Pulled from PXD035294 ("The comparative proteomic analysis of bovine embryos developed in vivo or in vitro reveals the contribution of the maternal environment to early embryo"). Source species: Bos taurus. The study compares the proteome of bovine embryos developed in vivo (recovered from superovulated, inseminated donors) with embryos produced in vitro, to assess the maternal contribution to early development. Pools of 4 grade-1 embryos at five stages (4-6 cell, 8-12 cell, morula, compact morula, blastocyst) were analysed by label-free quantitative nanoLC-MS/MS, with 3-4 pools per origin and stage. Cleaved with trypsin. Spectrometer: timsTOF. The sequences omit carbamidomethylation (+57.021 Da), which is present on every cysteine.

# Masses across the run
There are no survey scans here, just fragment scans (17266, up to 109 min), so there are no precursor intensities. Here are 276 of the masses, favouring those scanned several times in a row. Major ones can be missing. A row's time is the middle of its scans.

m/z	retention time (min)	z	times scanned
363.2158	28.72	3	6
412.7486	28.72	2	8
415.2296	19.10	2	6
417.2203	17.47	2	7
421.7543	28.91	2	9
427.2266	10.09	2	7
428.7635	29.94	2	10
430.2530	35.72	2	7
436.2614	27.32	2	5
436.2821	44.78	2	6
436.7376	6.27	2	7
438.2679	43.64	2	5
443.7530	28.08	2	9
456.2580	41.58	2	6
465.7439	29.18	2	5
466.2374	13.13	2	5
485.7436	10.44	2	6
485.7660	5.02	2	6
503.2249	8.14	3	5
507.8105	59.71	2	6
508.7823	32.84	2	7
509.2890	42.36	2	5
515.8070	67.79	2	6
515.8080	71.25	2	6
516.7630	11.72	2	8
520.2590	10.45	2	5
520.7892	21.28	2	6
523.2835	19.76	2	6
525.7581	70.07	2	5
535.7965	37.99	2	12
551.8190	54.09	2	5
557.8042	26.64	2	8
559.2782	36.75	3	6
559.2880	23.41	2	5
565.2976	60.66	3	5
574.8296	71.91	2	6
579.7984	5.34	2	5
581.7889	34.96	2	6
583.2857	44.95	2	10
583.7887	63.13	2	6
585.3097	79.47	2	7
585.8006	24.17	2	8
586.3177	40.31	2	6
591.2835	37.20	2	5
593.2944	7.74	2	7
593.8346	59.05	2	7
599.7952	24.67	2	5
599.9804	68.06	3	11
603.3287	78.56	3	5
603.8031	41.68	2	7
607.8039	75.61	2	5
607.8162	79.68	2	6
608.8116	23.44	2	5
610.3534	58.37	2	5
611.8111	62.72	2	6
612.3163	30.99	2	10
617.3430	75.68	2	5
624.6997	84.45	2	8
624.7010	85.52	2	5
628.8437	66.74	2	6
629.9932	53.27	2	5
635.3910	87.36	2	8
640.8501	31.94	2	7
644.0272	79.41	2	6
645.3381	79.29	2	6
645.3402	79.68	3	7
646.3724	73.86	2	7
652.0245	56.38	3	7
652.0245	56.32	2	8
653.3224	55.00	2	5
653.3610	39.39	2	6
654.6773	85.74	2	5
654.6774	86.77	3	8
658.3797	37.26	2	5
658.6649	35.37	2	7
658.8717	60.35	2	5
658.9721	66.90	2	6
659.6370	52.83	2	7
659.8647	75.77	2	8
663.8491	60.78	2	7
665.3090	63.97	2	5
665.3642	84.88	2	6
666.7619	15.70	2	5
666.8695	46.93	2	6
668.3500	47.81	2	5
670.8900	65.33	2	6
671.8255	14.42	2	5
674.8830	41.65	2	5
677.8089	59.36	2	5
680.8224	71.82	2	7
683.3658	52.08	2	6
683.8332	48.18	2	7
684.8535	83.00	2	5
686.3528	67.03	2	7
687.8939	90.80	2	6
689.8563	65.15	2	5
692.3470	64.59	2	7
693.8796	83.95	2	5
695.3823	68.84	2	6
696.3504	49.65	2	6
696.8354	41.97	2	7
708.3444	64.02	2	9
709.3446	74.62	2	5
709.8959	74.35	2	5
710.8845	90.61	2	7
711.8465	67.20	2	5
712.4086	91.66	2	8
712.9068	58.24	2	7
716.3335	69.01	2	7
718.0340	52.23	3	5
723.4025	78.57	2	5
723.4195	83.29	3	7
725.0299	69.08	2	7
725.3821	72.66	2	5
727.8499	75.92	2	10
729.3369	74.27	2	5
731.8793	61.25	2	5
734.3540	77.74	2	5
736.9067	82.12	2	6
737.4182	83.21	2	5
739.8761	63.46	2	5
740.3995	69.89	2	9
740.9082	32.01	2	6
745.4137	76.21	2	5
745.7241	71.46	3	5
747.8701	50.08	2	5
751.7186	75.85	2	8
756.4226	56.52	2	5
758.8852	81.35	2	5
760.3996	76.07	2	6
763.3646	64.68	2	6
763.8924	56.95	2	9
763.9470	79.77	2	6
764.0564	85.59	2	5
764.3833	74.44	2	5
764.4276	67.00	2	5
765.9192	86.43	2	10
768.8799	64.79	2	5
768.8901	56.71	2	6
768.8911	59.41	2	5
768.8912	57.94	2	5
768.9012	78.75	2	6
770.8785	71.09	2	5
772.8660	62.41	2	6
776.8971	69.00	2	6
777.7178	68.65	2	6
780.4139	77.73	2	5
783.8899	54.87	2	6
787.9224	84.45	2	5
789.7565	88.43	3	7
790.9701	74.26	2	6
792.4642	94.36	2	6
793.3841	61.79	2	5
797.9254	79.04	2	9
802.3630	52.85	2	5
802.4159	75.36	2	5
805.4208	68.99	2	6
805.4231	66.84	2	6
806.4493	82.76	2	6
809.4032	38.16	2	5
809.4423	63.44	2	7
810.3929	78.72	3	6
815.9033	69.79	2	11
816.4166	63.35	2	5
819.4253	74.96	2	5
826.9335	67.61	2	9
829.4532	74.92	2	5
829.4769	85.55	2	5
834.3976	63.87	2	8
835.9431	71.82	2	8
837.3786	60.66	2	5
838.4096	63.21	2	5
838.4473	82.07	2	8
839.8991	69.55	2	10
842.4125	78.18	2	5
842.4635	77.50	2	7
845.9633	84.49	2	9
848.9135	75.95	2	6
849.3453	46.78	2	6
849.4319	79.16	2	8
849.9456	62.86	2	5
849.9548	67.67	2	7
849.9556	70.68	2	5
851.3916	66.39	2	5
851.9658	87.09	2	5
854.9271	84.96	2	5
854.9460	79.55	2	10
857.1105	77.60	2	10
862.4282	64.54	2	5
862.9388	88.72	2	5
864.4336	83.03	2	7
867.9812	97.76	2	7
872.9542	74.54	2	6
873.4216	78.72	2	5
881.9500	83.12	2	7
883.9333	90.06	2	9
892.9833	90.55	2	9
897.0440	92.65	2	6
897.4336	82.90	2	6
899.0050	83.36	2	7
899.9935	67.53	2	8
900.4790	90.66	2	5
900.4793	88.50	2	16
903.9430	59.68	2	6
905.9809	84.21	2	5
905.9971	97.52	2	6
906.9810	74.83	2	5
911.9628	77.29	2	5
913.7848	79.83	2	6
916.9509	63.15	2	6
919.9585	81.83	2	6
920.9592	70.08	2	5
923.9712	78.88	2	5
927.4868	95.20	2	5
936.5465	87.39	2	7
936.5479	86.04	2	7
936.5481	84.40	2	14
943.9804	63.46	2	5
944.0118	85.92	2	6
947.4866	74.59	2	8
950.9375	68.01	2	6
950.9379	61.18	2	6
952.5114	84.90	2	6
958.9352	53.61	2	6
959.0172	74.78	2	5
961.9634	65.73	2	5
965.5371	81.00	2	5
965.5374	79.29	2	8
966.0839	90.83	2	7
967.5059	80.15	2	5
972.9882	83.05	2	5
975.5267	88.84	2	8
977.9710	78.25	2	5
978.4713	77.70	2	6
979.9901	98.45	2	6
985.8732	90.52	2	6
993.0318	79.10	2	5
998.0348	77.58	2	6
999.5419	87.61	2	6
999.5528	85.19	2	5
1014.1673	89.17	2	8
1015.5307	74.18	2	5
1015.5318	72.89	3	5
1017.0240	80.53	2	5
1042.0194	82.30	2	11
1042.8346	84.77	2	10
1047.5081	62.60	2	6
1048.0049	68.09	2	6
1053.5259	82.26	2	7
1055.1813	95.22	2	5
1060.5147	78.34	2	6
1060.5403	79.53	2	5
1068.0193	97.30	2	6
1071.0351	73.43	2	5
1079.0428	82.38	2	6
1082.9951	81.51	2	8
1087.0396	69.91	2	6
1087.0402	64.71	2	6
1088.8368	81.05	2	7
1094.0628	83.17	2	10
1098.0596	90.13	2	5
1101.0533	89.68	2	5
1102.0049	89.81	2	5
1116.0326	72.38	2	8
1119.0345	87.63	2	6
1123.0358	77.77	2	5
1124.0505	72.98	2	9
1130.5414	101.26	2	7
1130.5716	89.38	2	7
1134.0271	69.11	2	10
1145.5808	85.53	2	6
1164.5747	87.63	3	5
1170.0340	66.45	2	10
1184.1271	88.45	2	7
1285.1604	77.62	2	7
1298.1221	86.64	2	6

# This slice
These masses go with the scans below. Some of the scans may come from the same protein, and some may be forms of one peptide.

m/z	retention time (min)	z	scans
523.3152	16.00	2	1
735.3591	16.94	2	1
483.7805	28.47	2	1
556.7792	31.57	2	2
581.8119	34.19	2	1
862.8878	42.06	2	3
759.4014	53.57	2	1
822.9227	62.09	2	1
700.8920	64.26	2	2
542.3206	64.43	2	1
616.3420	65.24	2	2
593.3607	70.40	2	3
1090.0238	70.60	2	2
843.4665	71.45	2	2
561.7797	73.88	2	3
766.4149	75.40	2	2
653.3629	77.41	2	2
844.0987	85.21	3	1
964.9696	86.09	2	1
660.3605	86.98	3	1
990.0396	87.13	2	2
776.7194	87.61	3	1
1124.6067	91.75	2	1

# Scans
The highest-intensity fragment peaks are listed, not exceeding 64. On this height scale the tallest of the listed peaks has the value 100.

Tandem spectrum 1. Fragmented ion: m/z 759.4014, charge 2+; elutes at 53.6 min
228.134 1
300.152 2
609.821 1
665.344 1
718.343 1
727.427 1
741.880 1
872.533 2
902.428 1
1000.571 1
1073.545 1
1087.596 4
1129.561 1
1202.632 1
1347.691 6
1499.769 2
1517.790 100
Peak assignments:
p 1517.790
y11 1347.691
y9 1087.596
b3 300.152
y8 1000.571
y10++ 609.821
b10 1129.561
y11-H2O++ 665.344
b8 902.428
Rank 1: GIEMSEVRLNLEK
Confidence in the match: 90%
From: Dihydrolipoyl dehydrogenase, mitochondrial (DLD, F1N206)

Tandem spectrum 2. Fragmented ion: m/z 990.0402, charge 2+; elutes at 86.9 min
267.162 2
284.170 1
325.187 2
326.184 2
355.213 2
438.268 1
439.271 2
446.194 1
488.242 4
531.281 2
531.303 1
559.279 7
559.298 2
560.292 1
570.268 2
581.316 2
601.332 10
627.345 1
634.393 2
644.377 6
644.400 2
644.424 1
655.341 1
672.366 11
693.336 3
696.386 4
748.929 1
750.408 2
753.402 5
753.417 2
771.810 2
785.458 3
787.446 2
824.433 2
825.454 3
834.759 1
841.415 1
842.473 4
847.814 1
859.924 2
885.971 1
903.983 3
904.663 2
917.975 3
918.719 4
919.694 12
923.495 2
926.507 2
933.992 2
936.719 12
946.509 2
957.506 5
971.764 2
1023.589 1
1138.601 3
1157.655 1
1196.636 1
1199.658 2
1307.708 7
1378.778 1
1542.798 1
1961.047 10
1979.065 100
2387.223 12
Peak assignments:
p 1979.065
b6 672.366
b5 601.332
y13 1307.708
a6 644.377
b9 957.506
y7 753.402
y6 696.386
b8 842.473
b8-NH3 825.454
b7 785.458
b11-NH3 1138.601
y8 824.433
b3 325.187
y3 355.213
y2 284.170
y11-H2O++ 560.292
y14 1378.778
b4 438.268
b6-NH3 655.341
Rank 1: IPNIYAIGDVVAGPMLAHK
Confidence in the match: 99%
From: Dihydrolipoyl dehydrogenase, mitochondrial (DLD, F1N206)

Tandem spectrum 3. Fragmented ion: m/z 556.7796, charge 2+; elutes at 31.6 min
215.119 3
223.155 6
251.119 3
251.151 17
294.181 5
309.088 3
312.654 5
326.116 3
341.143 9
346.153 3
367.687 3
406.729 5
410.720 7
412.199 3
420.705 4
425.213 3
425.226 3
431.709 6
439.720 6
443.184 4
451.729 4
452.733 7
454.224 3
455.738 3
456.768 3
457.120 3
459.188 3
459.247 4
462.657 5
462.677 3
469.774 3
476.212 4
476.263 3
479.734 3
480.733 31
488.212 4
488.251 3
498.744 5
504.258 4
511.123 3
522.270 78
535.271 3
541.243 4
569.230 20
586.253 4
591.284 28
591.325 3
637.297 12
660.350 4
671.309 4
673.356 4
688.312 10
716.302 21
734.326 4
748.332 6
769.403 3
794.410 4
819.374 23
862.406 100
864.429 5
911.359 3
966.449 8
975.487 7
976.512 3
Peak assignments:
y7 862.406
y4 522.270
b5 591.284
b7 819.374
internal PQDPMF 716.302
b2 251.151
y5 637.297
internal PQD 341.143
b8 966.449
y8 975.487
a2 223.155
y6-NH3 748.332
y7++ 431.709
y2 294.181
y4-H2O 504.258
b6-NH3 671.309
y8-NH3++ 479.734
b4 476.263
y3 425.226
y8++ 488.251
Rank 1: HLPQDPMFK
Confidence in the match: 99%
From: Citrate synthase, mitochondrial (CS, Q29RK1)

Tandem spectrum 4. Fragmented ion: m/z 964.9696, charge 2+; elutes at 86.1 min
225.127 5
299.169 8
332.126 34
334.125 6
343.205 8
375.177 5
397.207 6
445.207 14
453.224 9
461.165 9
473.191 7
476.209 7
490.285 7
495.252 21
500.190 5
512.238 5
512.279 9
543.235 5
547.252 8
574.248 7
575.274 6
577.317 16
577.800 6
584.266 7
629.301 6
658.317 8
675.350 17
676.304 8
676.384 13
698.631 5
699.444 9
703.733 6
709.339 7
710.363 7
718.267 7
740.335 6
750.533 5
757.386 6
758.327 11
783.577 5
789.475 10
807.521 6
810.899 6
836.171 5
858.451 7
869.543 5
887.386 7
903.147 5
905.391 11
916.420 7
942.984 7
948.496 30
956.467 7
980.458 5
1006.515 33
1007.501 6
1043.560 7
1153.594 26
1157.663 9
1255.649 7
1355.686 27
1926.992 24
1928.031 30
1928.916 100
Peak assignments:
p 1928.916
b3 332.126
y9 1006.515
y12 1355.686
y10 1153.594
y9-NH3++ 495.252
y5 577.317
b4 445.207
y6 676.384
b7-H2O 758.327
b8-H2O 905.391
y7 789.475
p-NH3++ 956.467
y4 490.285
b5 574.248
b9 980.458
Rank 1: AMELETTFGCLVSTEIK
Confidence in the match: 99%
From: NACHT domain-containing protein (LOC100301263, G3N2C1)

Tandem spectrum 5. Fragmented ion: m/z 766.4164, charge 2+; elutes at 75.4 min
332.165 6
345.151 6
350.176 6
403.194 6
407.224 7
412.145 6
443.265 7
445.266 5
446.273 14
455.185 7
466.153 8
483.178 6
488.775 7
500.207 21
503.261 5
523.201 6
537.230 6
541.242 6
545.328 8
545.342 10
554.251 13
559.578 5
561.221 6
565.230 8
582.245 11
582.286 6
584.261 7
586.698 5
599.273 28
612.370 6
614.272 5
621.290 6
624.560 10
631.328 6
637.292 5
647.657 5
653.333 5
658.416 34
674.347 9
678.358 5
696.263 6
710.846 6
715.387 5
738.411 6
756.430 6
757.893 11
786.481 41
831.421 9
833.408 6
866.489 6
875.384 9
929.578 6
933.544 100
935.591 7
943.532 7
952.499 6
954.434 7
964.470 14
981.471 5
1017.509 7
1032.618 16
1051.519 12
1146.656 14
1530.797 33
Peak assignments:
y8 933.544
y7 786.481
y6 658.416
b6 599.273
b5 500.207
y9 1032.618
y4 446.273
y10 1146.656
p-NH3++ 757.893
b6-NH3 582.245
y5 545.342
b5-NH3 483.178
Rank 1: AAENNVFQLVATVR
Confidence in the match: 99%
From: Probable RNA polymerase II nuclear localization protein SLC7A6OS (SLC7A6OS, Q1JQE2)

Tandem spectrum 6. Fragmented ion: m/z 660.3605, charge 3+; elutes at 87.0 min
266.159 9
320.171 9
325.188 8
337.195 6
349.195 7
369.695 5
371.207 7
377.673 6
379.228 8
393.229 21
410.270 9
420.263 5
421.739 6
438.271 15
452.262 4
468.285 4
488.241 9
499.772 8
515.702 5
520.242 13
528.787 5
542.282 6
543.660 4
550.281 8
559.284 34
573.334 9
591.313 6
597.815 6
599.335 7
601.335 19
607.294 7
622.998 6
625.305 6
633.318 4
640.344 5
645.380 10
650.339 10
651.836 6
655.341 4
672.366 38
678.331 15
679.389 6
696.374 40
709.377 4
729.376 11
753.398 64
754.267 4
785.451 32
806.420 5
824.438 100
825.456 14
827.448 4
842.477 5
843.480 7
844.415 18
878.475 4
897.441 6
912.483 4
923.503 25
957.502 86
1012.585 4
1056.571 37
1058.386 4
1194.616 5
Same neutral mass as scan 2, in a different charge state and at about the same time. Shared peaks include scan 2's b5, b6, b7, b8, b9, y6, y7 and y8.
Peak assignments:
y8 824.438
b9 957.502
y7 753.398
y6 696.374
b6 672.366
b10 1056.571
internal PNIYA 559.284
b7 785.451
y9 923.503
b5 601.335
b4 438.271
b8-NH3 825.456
y2-H2O 266.159
a5 573.334
internal PMLAH 550.281
b3 325.188
y5 599.335
y12++ 597.815
y3-H2O 337.195
y12 1194.616
b8 842.477
b4-H2O 420.263
b6-NH3 655.341
y4 468.285
Rank 1: IPNIYAIGDVVAGPMLAHK
Confidence in the match: 75%
Other candidates: PINIYAIGDVVAGPMLAHK (confidence 25%)
From: Dihydrolipoyl dehydrogenase, mitochondrial (DLD, F1N206), if the peptide is right

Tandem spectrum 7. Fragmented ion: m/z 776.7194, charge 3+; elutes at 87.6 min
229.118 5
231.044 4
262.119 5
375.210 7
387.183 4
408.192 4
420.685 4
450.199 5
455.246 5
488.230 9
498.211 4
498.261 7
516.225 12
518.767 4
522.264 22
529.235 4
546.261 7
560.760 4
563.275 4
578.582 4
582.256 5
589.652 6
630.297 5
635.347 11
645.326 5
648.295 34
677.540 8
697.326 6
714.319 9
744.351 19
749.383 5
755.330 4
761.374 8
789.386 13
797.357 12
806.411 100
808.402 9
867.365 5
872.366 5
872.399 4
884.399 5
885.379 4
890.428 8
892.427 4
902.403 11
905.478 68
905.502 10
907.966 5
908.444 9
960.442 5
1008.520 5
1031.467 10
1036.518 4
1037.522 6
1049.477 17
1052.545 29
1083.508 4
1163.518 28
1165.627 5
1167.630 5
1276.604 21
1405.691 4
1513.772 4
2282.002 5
Peak assignments:
y7 806.411
y8 905.478
internal PTTSFN 648.295
y9 1052.545
b11 1163.518
y4 522.264
b12 1276.604
b10 1049.477
y7-NH3 789.386
b8-H2O 797.357
b5 516.225
y5 635.347
b9 902.403
b10-H2O 1031.467
a5 488.230
b7 714.319
b2 229.118
y6 749.383
internal TSFN 450.199
b9-H2O 884.399
y10 1165.627
y13 1513.772
b5-H2O 498.211
b4 387.183
Rank 1: VEGTEPTTSFNLFVGNLNFNK
Confidence in the match: 99%
From: Nucleolin (NCL, E1B8K6)

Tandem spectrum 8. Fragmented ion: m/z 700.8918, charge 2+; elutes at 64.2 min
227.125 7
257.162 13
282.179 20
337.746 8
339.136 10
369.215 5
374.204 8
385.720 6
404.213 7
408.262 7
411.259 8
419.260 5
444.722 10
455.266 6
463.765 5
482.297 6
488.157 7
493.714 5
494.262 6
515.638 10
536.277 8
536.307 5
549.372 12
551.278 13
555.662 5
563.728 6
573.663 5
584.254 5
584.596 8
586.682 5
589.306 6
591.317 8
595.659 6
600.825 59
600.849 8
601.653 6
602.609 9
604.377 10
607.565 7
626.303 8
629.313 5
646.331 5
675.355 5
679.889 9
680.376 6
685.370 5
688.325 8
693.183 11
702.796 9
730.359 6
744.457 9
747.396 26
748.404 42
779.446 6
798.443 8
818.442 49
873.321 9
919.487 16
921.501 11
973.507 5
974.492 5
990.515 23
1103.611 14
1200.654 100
Peak assignments:
y11 1200.654
y11++ 600.825
y7 818.442
y6 747.396
y9 990.515
internal PLA 282.179
y8 919.487
y10 1103.611
y4 551.278
y2-H2O 257.162
y6++ 374.204
b4 411.259
y3 404.213
b5 482.297
internal TAPV 369.215
y9-NH3 973.507
Rank 1: SIPLATAPVFEQK
Confidence in the match: 99%
From: Coatomer subunit gamma-2 (COPG2, A2VE21)

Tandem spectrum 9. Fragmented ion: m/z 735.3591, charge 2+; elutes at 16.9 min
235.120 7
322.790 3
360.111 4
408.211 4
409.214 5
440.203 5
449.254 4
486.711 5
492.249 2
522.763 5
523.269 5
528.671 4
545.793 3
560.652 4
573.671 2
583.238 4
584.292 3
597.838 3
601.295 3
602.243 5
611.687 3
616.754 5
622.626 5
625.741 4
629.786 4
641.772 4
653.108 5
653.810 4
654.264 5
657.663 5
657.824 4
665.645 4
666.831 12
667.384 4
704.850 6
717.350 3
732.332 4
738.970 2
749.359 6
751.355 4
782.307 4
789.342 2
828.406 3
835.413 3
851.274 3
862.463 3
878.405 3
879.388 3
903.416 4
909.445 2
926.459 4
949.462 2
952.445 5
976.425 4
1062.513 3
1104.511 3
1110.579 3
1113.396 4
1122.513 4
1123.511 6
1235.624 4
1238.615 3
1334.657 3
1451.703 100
Peak assignments:
y13++ 666.831
b2 235.120
b10-H2O++ isotope 523.269
b10-H2O++ 522.763
y8-H2O++ 409.214
b13-NH3++ 653.810
y11 1122.513
y4 408.211
y12 1235.624
b4 449.254
b7-H2O 732.332
y13-H2O++ 657.824
b8 878.405
y8 835.413
b10 1062.513
y11-H2O 1104.511
Rank 1: HPLTADDQALSSSK
Confidence in the match: 99%
From: RNA uridylyltransferase (TUT7, A0A3Q1MQL4)

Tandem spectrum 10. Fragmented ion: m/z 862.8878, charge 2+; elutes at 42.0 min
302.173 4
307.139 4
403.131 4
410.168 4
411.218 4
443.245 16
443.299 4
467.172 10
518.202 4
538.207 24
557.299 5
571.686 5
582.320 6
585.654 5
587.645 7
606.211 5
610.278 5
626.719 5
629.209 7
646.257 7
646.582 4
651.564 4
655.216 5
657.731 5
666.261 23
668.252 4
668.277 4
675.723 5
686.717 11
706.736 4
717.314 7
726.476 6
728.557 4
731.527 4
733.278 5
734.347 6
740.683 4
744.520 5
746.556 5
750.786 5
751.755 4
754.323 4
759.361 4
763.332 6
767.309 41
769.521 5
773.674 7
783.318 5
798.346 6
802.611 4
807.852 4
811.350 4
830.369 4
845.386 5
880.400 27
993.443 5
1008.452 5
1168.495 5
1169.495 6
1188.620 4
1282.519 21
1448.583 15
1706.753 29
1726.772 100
Peak assignments:
y6 767.309
y7 880.400
y4 538.207
y5 666.261
y10 1282.519
b4 443.245
y3 467.172
b6 717.314
y9 isotope 1169.495
b7 845.386
y9 1168.495
b5 557.299
y8 1008.452
y2 307.139
y12-NH3++ 754.323
Rank 1: LSLENCQLTQACCK
Confidence in the match: 99%
From: NACHT domain-containing protein (LOC100301263, G3N2C1)

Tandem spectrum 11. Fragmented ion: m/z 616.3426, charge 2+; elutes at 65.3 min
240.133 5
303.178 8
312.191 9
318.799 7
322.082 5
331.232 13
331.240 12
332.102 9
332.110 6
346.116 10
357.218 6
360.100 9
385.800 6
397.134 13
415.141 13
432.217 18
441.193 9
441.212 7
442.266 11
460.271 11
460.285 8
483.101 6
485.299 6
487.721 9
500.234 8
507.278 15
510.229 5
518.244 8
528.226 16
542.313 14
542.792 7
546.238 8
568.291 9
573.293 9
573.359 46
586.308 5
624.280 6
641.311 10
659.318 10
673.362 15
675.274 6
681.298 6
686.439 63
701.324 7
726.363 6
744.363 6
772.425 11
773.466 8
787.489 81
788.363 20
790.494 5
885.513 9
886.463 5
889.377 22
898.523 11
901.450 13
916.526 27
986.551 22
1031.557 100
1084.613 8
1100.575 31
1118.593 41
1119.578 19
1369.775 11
Peak assignments:
y9 1031.557
y7 787.489
y6 686.439
y5 573.359
y10 1118.593
y10-H2O 1100.575
y8 916.526
b5-H2O 528.226
y9-H2O++ 507.278
b8 901.450
y3 331.232
y4 460.271
y8-H2O 898.523
y4-H2O 442.266
b6-H2O 641.311
b6 659.318
b5 546.238
a5 518.244
Rank 1: LSDETLLEIAK
Confidence in the match: 99%
From: Hexokinase-2 (HK2, A0A3Q1LZ02)

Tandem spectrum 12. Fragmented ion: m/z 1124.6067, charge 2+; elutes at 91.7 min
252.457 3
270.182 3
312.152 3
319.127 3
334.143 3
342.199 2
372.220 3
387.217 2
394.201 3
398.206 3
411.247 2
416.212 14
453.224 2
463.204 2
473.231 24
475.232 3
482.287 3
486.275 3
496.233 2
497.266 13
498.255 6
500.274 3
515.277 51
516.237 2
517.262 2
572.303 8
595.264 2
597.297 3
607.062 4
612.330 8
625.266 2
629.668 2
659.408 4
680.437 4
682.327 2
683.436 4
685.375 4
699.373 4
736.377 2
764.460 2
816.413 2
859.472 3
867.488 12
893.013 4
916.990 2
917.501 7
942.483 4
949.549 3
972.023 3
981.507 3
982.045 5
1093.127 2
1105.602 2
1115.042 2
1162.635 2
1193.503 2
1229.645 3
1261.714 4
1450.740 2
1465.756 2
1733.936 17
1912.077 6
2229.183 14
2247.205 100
Peak assignments:
b5 515.277
y5 473.231
y18 1733.936
b4 416.212
b5-H2O 497.266
y18++ 867.488
y6 572.303
b6 612.330
b5-NH3 498.255
y7 685.375
b7 699.373
y20-H2O++ 972.023
b10 981.507
b4-H2O 398.206
internal VPD 312.152
internal GVI 270.182
b7-NH3 682.327
b15 1450.740
internal VIE 342.199
Rank 1: TSVQVPSPANGVIEALLVPDGGK
Confidence in the match: 90%
From: Dihydrolipoyllysine-residue succinyltransferase component of 2-oxoglutarate dehydrogenase complex, mitochondrial (DLST, P11179)

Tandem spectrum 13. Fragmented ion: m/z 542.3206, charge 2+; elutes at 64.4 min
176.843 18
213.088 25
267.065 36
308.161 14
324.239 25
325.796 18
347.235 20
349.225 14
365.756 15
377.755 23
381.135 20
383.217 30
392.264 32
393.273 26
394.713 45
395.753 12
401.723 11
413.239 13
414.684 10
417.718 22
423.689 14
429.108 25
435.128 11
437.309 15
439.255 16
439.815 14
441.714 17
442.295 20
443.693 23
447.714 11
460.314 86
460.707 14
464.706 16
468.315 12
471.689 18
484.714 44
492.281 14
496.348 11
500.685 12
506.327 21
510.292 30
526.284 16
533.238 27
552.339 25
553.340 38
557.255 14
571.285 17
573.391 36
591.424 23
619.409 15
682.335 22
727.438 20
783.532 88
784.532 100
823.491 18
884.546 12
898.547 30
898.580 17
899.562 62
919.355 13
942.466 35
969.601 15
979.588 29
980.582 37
Peak assignments:
y7 783.532
y4 460.314
y5 573.391
y7++ 392.264
y8 898.547
b4-NH3 381.135
y3 347.235
y4-H2O 442.295
internal DPLL 439.255
internal PLLI 437.309
y9 969.601
Rank 1: NADPLLISLK
Confidence in the match: 99%
From: Coronin (CORO1C, A0AAA9SY31)

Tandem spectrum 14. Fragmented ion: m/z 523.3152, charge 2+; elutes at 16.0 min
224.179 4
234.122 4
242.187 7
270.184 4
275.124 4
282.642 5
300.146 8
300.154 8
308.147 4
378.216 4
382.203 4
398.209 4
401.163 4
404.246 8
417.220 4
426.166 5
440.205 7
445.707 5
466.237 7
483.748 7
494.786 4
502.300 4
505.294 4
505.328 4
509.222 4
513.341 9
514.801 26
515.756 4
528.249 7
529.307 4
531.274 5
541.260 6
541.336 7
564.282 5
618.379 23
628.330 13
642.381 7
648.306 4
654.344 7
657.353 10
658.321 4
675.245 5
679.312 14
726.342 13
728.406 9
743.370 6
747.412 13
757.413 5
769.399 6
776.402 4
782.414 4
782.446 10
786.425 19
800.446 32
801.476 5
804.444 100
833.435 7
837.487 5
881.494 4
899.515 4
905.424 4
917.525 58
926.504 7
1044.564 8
Peak assignments:
y8 804.444
y9 917.525
b8 800.446
p-NH3++ 514.801
y6 618.379
y8-H2O 786.425
y7 747.412
b8-H2O 782.446
internal LGE 300.154
y4 404.246
b5 541.336
b2 242.187
b6 642.381
b2-H2O 224.179
y5 505.294
b9-H2O 881.494
b9 899.515
Rank 1: KLGEITGTVK
Confidence in the match: 99%
From: Mitochondrial import inner membrane translocase subunit TIM44 (TIMM44, E1B844)

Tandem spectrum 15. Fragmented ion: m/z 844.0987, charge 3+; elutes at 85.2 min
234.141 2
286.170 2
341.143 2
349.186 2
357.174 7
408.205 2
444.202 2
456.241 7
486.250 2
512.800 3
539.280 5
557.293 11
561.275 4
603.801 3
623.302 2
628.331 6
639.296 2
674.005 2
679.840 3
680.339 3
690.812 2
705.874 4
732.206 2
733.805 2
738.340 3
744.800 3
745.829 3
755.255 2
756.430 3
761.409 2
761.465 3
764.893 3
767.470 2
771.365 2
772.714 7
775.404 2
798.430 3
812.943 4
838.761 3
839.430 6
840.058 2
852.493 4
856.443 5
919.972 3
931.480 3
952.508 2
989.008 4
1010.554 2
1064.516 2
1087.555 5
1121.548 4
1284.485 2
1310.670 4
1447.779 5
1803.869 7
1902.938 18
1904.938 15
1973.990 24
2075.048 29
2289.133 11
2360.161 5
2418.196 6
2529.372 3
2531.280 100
Peak assignments:
y20 2075.048
y19 1973.990
y18 1902.938
y22 2289.133
b6 557.293
y17 1803.869
b5 456.241
b4 357.174
b7 628.331
y21++ 1087.555
y23 2360.161
b6-H2O 539.280
b9 856.443
y11++ 561.275
b13 1310.670
y11 1121.548
y6 738.340
y5 623.302
y2 234.141
y10 1064.516
Rank 1: LGADVTAVEFLGHVGGVGIDM[+15.9949]EISK
Confidence in the match: 99%
From: Dihydrolipoyl dehydrogenase, mitochondrial (DLD, F1N206)

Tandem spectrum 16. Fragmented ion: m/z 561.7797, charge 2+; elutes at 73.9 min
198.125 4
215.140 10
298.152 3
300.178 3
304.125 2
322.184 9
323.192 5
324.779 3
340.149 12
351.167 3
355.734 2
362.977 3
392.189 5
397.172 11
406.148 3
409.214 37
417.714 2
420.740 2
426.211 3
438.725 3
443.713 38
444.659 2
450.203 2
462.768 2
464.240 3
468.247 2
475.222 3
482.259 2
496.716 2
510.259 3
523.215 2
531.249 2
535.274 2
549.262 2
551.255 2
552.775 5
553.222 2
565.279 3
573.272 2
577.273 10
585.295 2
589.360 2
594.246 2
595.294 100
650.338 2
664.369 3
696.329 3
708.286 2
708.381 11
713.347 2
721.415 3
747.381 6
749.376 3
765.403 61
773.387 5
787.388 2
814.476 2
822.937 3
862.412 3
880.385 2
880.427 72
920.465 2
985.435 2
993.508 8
Peak assignments:
y4 595.294
y7 880.427
y6 765.403
y3 409.214
b3-H2O 340.149
y5 708.381
b4-H2O 397.172
a2 215.140
y2 322.184
y8 993.508
y6-H2O 747.381
p-H2O++ 552.775
y3-NH3 392.189
y4++ 298.152
b6-H2O 696.329
b5-H2O 510.259
y7-H2O 862.412
Rank 1: ELDGLWSFR
Confidence in the match: 99%
From: Beta-glucuronidase (GUSB, A3KMY8)

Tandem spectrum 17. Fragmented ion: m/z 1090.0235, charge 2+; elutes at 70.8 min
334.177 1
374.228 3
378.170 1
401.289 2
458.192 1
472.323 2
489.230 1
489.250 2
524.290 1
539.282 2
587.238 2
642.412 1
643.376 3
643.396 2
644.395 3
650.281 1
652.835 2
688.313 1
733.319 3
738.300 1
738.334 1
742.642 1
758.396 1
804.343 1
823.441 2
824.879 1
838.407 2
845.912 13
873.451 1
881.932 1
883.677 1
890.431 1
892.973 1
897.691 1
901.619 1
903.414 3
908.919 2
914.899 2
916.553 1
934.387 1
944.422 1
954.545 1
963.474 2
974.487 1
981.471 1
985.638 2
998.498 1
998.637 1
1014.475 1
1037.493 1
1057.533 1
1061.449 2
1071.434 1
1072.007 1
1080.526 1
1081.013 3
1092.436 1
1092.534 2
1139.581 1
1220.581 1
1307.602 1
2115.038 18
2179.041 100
Peak assignments:
p 2179.041
p-H2O++ 1081.013
b6 733.319
y3 401.289
y6 643.396
y4 472.323
b12 1307.602
Rank 1: MLLDPM[+31.9898]GGIVM[+15.9949]TNDGNAILR
Confidence in the match: 25%
Other candidates: M[+31.9898]LLDPMGGIVM[+15.9949]TNDGNAILR (confidence 10%); something else (confidence 65%)
From: T-complex protein 1 subunit gamma (CCT3, Q3T0K2), if the peptide is right

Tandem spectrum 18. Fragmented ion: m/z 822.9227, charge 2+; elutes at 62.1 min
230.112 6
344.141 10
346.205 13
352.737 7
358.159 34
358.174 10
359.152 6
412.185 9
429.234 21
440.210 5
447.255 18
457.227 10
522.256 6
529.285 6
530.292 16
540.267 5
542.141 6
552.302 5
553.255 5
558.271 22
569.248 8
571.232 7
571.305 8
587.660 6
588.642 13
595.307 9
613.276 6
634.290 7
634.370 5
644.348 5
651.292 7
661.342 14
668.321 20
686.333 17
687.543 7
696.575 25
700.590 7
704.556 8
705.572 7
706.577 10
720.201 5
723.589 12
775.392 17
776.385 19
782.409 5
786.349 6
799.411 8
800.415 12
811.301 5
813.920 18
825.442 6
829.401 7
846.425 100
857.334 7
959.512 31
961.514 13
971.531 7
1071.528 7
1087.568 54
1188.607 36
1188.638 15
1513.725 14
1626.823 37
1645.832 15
Peak assignments:
y8 846.425
y10 1087.568
y11 1188.607
b3 358.159
y9 959.512
b5 558.271
a4 429.234
b6-H2O 668.321
y4 447.255
p-H2O++ 813.920
b6 686.333
y7 775.392
y6 661.342
y14-H2O 1513.725
y3 346.205
b4 457.227
internal DEV 344.141
b7 799.411
y8-NH3 829.401
internal TQ 230.112
y12++ 644.348
b5-H2O 540.267
Rank 1: LDEVTQLANDVTAQK
Confidence in the match: 99%
From: Myosin heavy chain 15 (MYH15, A0A3Q1LL07)

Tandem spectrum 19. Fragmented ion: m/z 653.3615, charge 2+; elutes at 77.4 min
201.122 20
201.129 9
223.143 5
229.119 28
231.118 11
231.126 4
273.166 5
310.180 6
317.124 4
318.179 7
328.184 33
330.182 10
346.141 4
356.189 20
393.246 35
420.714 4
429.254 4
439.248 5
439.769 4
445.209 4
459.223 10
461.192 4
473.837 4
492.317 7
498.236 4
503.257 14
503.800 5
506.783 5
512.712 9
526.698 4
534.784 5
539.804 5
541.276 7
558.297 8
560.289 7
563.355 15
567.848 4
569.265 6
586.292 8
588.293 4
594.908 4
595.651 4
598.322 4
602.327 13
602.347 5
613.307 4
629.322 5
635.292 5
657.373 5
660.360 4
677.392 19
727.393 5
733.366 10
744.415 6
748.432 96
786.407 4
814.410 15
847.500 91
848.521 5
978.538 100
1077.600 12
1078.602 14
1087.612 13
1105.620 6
Peak assignments:
y9 978.538
y7 748.432
y8 847.500
y3 393.246
b3 328.184
b2 229.119
internal VANA 356.189
a2 201.122
y6 677.392
y5 563.355
b8 814.410
y10 isotope 1078.602
y10 1077.600
internal VMV 330.182
b4 459.223
b5 558.297
internal AVF 318.179
y4 492.317
b3-H2O 310.180
b6 629.322
y6-NH3 660.360
Rank 1: DIVMVANAVFVK
Confidence in the match: 99%
From: Glia-derived nexin (SERPINE2, A0AAA9S3N0)

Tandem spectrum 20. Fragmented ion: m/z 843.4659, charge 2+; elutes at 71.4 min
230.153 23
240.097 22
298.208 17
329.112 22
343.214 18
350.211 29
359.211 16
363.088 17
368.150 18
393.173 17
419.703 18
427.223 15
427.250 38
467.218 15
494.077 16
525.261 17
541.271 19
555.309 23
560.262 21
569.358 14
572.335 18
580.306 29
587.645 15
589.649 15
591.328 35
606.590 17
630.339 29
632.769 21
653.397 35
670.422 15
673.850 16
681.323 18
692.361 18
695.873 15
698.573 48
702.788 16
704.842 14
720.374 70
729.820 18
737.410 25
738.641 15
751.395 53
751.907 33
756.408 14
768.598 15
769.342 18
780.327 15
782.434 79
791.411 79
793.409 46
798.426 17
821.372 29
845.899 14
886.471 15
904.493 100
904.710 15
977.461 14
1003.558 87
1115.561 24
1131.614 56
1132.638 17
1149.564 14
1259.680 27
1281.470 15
Peak assignments:
y8 904.493
y9 1003.558
b7 782.434
y7 791.411
y6 720.374
y10 1131.614
y13++ 751.395
b4 427.250
y5 591.328
y11++ 630.339
y11 1259.680
b5 555.309
b3 298.208
y8-H2O 886.471
Rank 1: AILEQQVLAEELTTK
Confidence in the match: 99%
From: Microtubule actin crosslinking factor 1 (MACF1, A0AAA9T0L5)

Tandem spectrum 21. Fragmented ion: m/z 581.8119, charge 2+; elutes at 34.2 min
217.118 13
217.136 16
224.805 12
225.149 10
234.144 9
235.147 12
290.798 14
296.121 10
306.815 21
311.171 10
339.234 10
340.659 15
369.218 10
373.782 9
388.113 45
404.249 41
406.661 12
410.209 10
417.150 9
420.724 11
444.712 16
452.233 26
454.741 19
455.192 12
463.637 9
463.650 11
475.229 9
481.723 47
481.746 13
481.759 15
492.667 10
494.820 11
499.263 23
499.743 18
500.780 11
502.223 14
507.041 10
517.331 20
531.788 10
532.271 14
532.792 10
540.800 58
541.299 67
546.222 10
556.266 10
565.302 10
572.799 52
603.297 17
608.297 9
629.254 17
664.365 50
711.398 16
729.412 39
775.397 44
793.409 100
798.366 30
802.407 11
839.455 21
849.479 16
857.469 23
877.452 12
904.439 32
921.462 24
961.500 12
Peak assignments:
y7 793.409
p-H2O++ 572.799
y6 664.365
y7-H2O 775.397
y4 404.249
y7-CH4SO 729.412
y8-NH3 904.439
y8-H2O++ 452.233
y8 921.462
y8-CH4SO 857.469
y5 517.331
b5-NH3 629.254
y2-NH3 217.118
y2 234.144
Rank 1: QLQEM[+15.9949]LGLSK
Confidence in the match: 99%
From: Protein transport protein Sec23A (SEC23A, A2VDL8)

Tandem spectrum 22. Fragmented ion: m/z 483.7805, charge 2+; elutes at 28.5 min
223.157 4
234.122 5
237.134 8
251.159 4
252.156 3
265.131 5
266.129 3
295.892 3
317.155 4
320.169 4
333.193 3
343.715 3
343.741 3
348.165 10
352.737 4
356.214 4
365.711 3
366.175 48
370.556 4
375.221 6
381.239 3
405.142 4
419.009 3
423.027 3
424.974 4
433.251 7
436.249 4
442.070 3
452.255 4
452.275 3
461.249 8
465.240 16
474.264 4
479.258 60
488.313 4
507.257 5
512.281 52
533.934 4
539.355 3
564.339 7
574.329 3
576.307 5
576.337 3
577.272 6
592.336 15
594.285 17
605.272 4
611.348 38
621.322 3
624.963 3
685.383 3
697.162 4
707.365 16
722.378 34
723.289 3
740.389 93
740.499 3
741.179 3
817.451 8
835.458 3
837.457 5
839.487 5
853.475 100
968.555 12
Peak assignments:
y7 853.475
y6 740.389
internal LEVH 479.258
y4 512.281
internal EVH 366.175
y5 611.348
y6-H2O 722.378
internal VHID 465.240
b5 592.336
internal EVH-H2O 348.165
internal VH 237.134
y3 375.221
b3 356.214
y7-H2O 835.458
b5-H2O 574.329
Rank 1: ILEVHIDK
Confidence in the match: 65%
Other candidates: IIEVHVEK (confidence 15%); something else (confidence 20%)
From: DnaJ homolog subfamily A member 1 (DNAJA1, Q5E954), if the peptide is right

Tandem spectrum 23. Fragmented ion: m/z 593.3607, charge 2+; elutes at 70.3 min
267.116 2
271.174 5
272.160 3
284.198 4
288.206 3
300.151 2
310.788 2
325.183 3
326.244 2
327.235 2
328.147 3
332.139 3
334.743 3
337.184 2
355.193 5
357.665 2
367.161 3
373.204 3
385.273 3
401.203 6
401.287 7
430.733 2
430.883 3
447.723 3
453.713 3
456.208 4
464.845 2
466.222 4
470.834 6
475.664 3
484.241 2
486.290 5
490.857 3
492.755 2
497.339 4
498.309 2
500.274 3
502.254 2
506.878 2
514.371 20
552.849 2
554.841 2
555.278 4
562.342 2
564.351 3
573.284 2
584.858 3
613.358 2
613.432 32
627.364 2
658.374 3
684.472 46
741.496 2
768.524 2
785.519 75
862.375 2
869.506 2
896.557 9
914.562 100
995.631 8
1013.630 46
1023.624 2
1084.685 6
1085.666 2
Peak assignments:
y8 914.562
y7 785.519
y9 1013.630
y6 684.472
y5 613.432
y4 514.371
y8-H2O 896.557
y9-H2O 995.631
y3 401.287
b4 401.203
y10 1084.685
y2-NH3 271.174
y4-NH3 497.339
b6-H2O 555.278
internal AVL 284.198
p-NH3++ 584.858
y2 288.206
b3 272.160
b6 573.284
internal VLL 326.244
b5-H2O 484.241
y9-H2O++ 498.309
b5 502.254
Rank 1: TAVETAVLLLR
Confidence in the match: 99%
From: T-complex protein 1 subunit gamma (CCT3, Q3T0K2)

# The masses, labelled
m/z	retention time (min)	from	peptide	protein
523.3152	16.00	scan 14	KLGEITGTVK	TIMM44
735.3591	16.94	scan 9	HPLTADDQALSSSK	TUT7
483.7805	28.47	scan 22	ILEVHIDK (uncertain)	DNAJA1, if the peptide is right
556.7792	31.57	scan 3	HLPQDPMFK	CS
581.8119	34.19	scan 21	QLQEM[+15.9949]LGLSK	SEC23A
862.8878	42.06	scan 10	LSLENCQLTQACCK	NACHT domain-containing protein (G3N2C1)
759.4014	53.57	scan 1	GIEMSEVRLNLEK	DLD
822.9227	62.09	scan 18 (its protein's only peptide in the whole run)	LDEVTQLANDVTAQK	MYH15 (rests on one peptide)
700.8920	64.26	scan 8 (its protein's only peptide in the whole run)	SIPLATAPVFEQK	COPG2 (rests on one peptide)
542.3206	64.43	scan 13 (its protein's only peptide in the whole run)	NADPLLISLK	CORO1C (rests on one peptide)
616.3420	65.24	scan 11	LSDETLLEIAK	HK2
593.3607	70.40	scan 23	TAVETAVLLLR	CCT3
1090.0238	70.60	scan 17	MLLDPM[+31.9898]GGIVM[+15.9949]TNDGNAILR (only a guess)	CCT3, if the peptide is right
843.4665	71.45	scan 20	AILEQQVLAEELTTK	MACF1
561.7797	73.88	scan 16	ELDGLWSFR	GUSB
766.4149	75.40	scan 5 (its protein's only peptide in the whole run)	AAENNVFQLVATVR	SLC7A6OS (rests on one peptide)
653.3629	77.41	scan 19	DIVMVANAVFVK	SERPINE2
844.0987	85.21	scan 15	LGADVTAVEFLGHVGGVGIDM[+15.9949]EISK	DLD
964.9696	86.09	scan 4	AMELETTFGCLVSTEIK	NACHT domain-containing protein (G3N2C1)
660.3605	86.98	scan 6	IPNIYAIGDVVAGPMLAHK (uncertain)	DLD, if the peptide is right
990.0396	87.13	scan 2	IPNIYAIGDVVAGPMLAHK	DLD
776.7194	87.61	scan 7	VEGTEPTTSFNLFVGNLNFNK	NCL
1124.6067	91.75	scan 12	TSVQVPSPANGVIEALLVPDGGK	DLST

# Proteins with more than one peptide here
- Scans 1, 2 and 15: 3 peptides of Dihydrolipoyl dehydrogenase, mitochondrial (DLD, F1N206). These scans cover residues 110-122, 235-259 and 347-365 of its 509 residues. Scan 6 may belong here too.
- Scans 4 and 10: 2 peptides of NACHT domain-containing protein (LOC100301263, G3N2C1). These scans cover residues 440-456 and 723-736 of its 937 residues.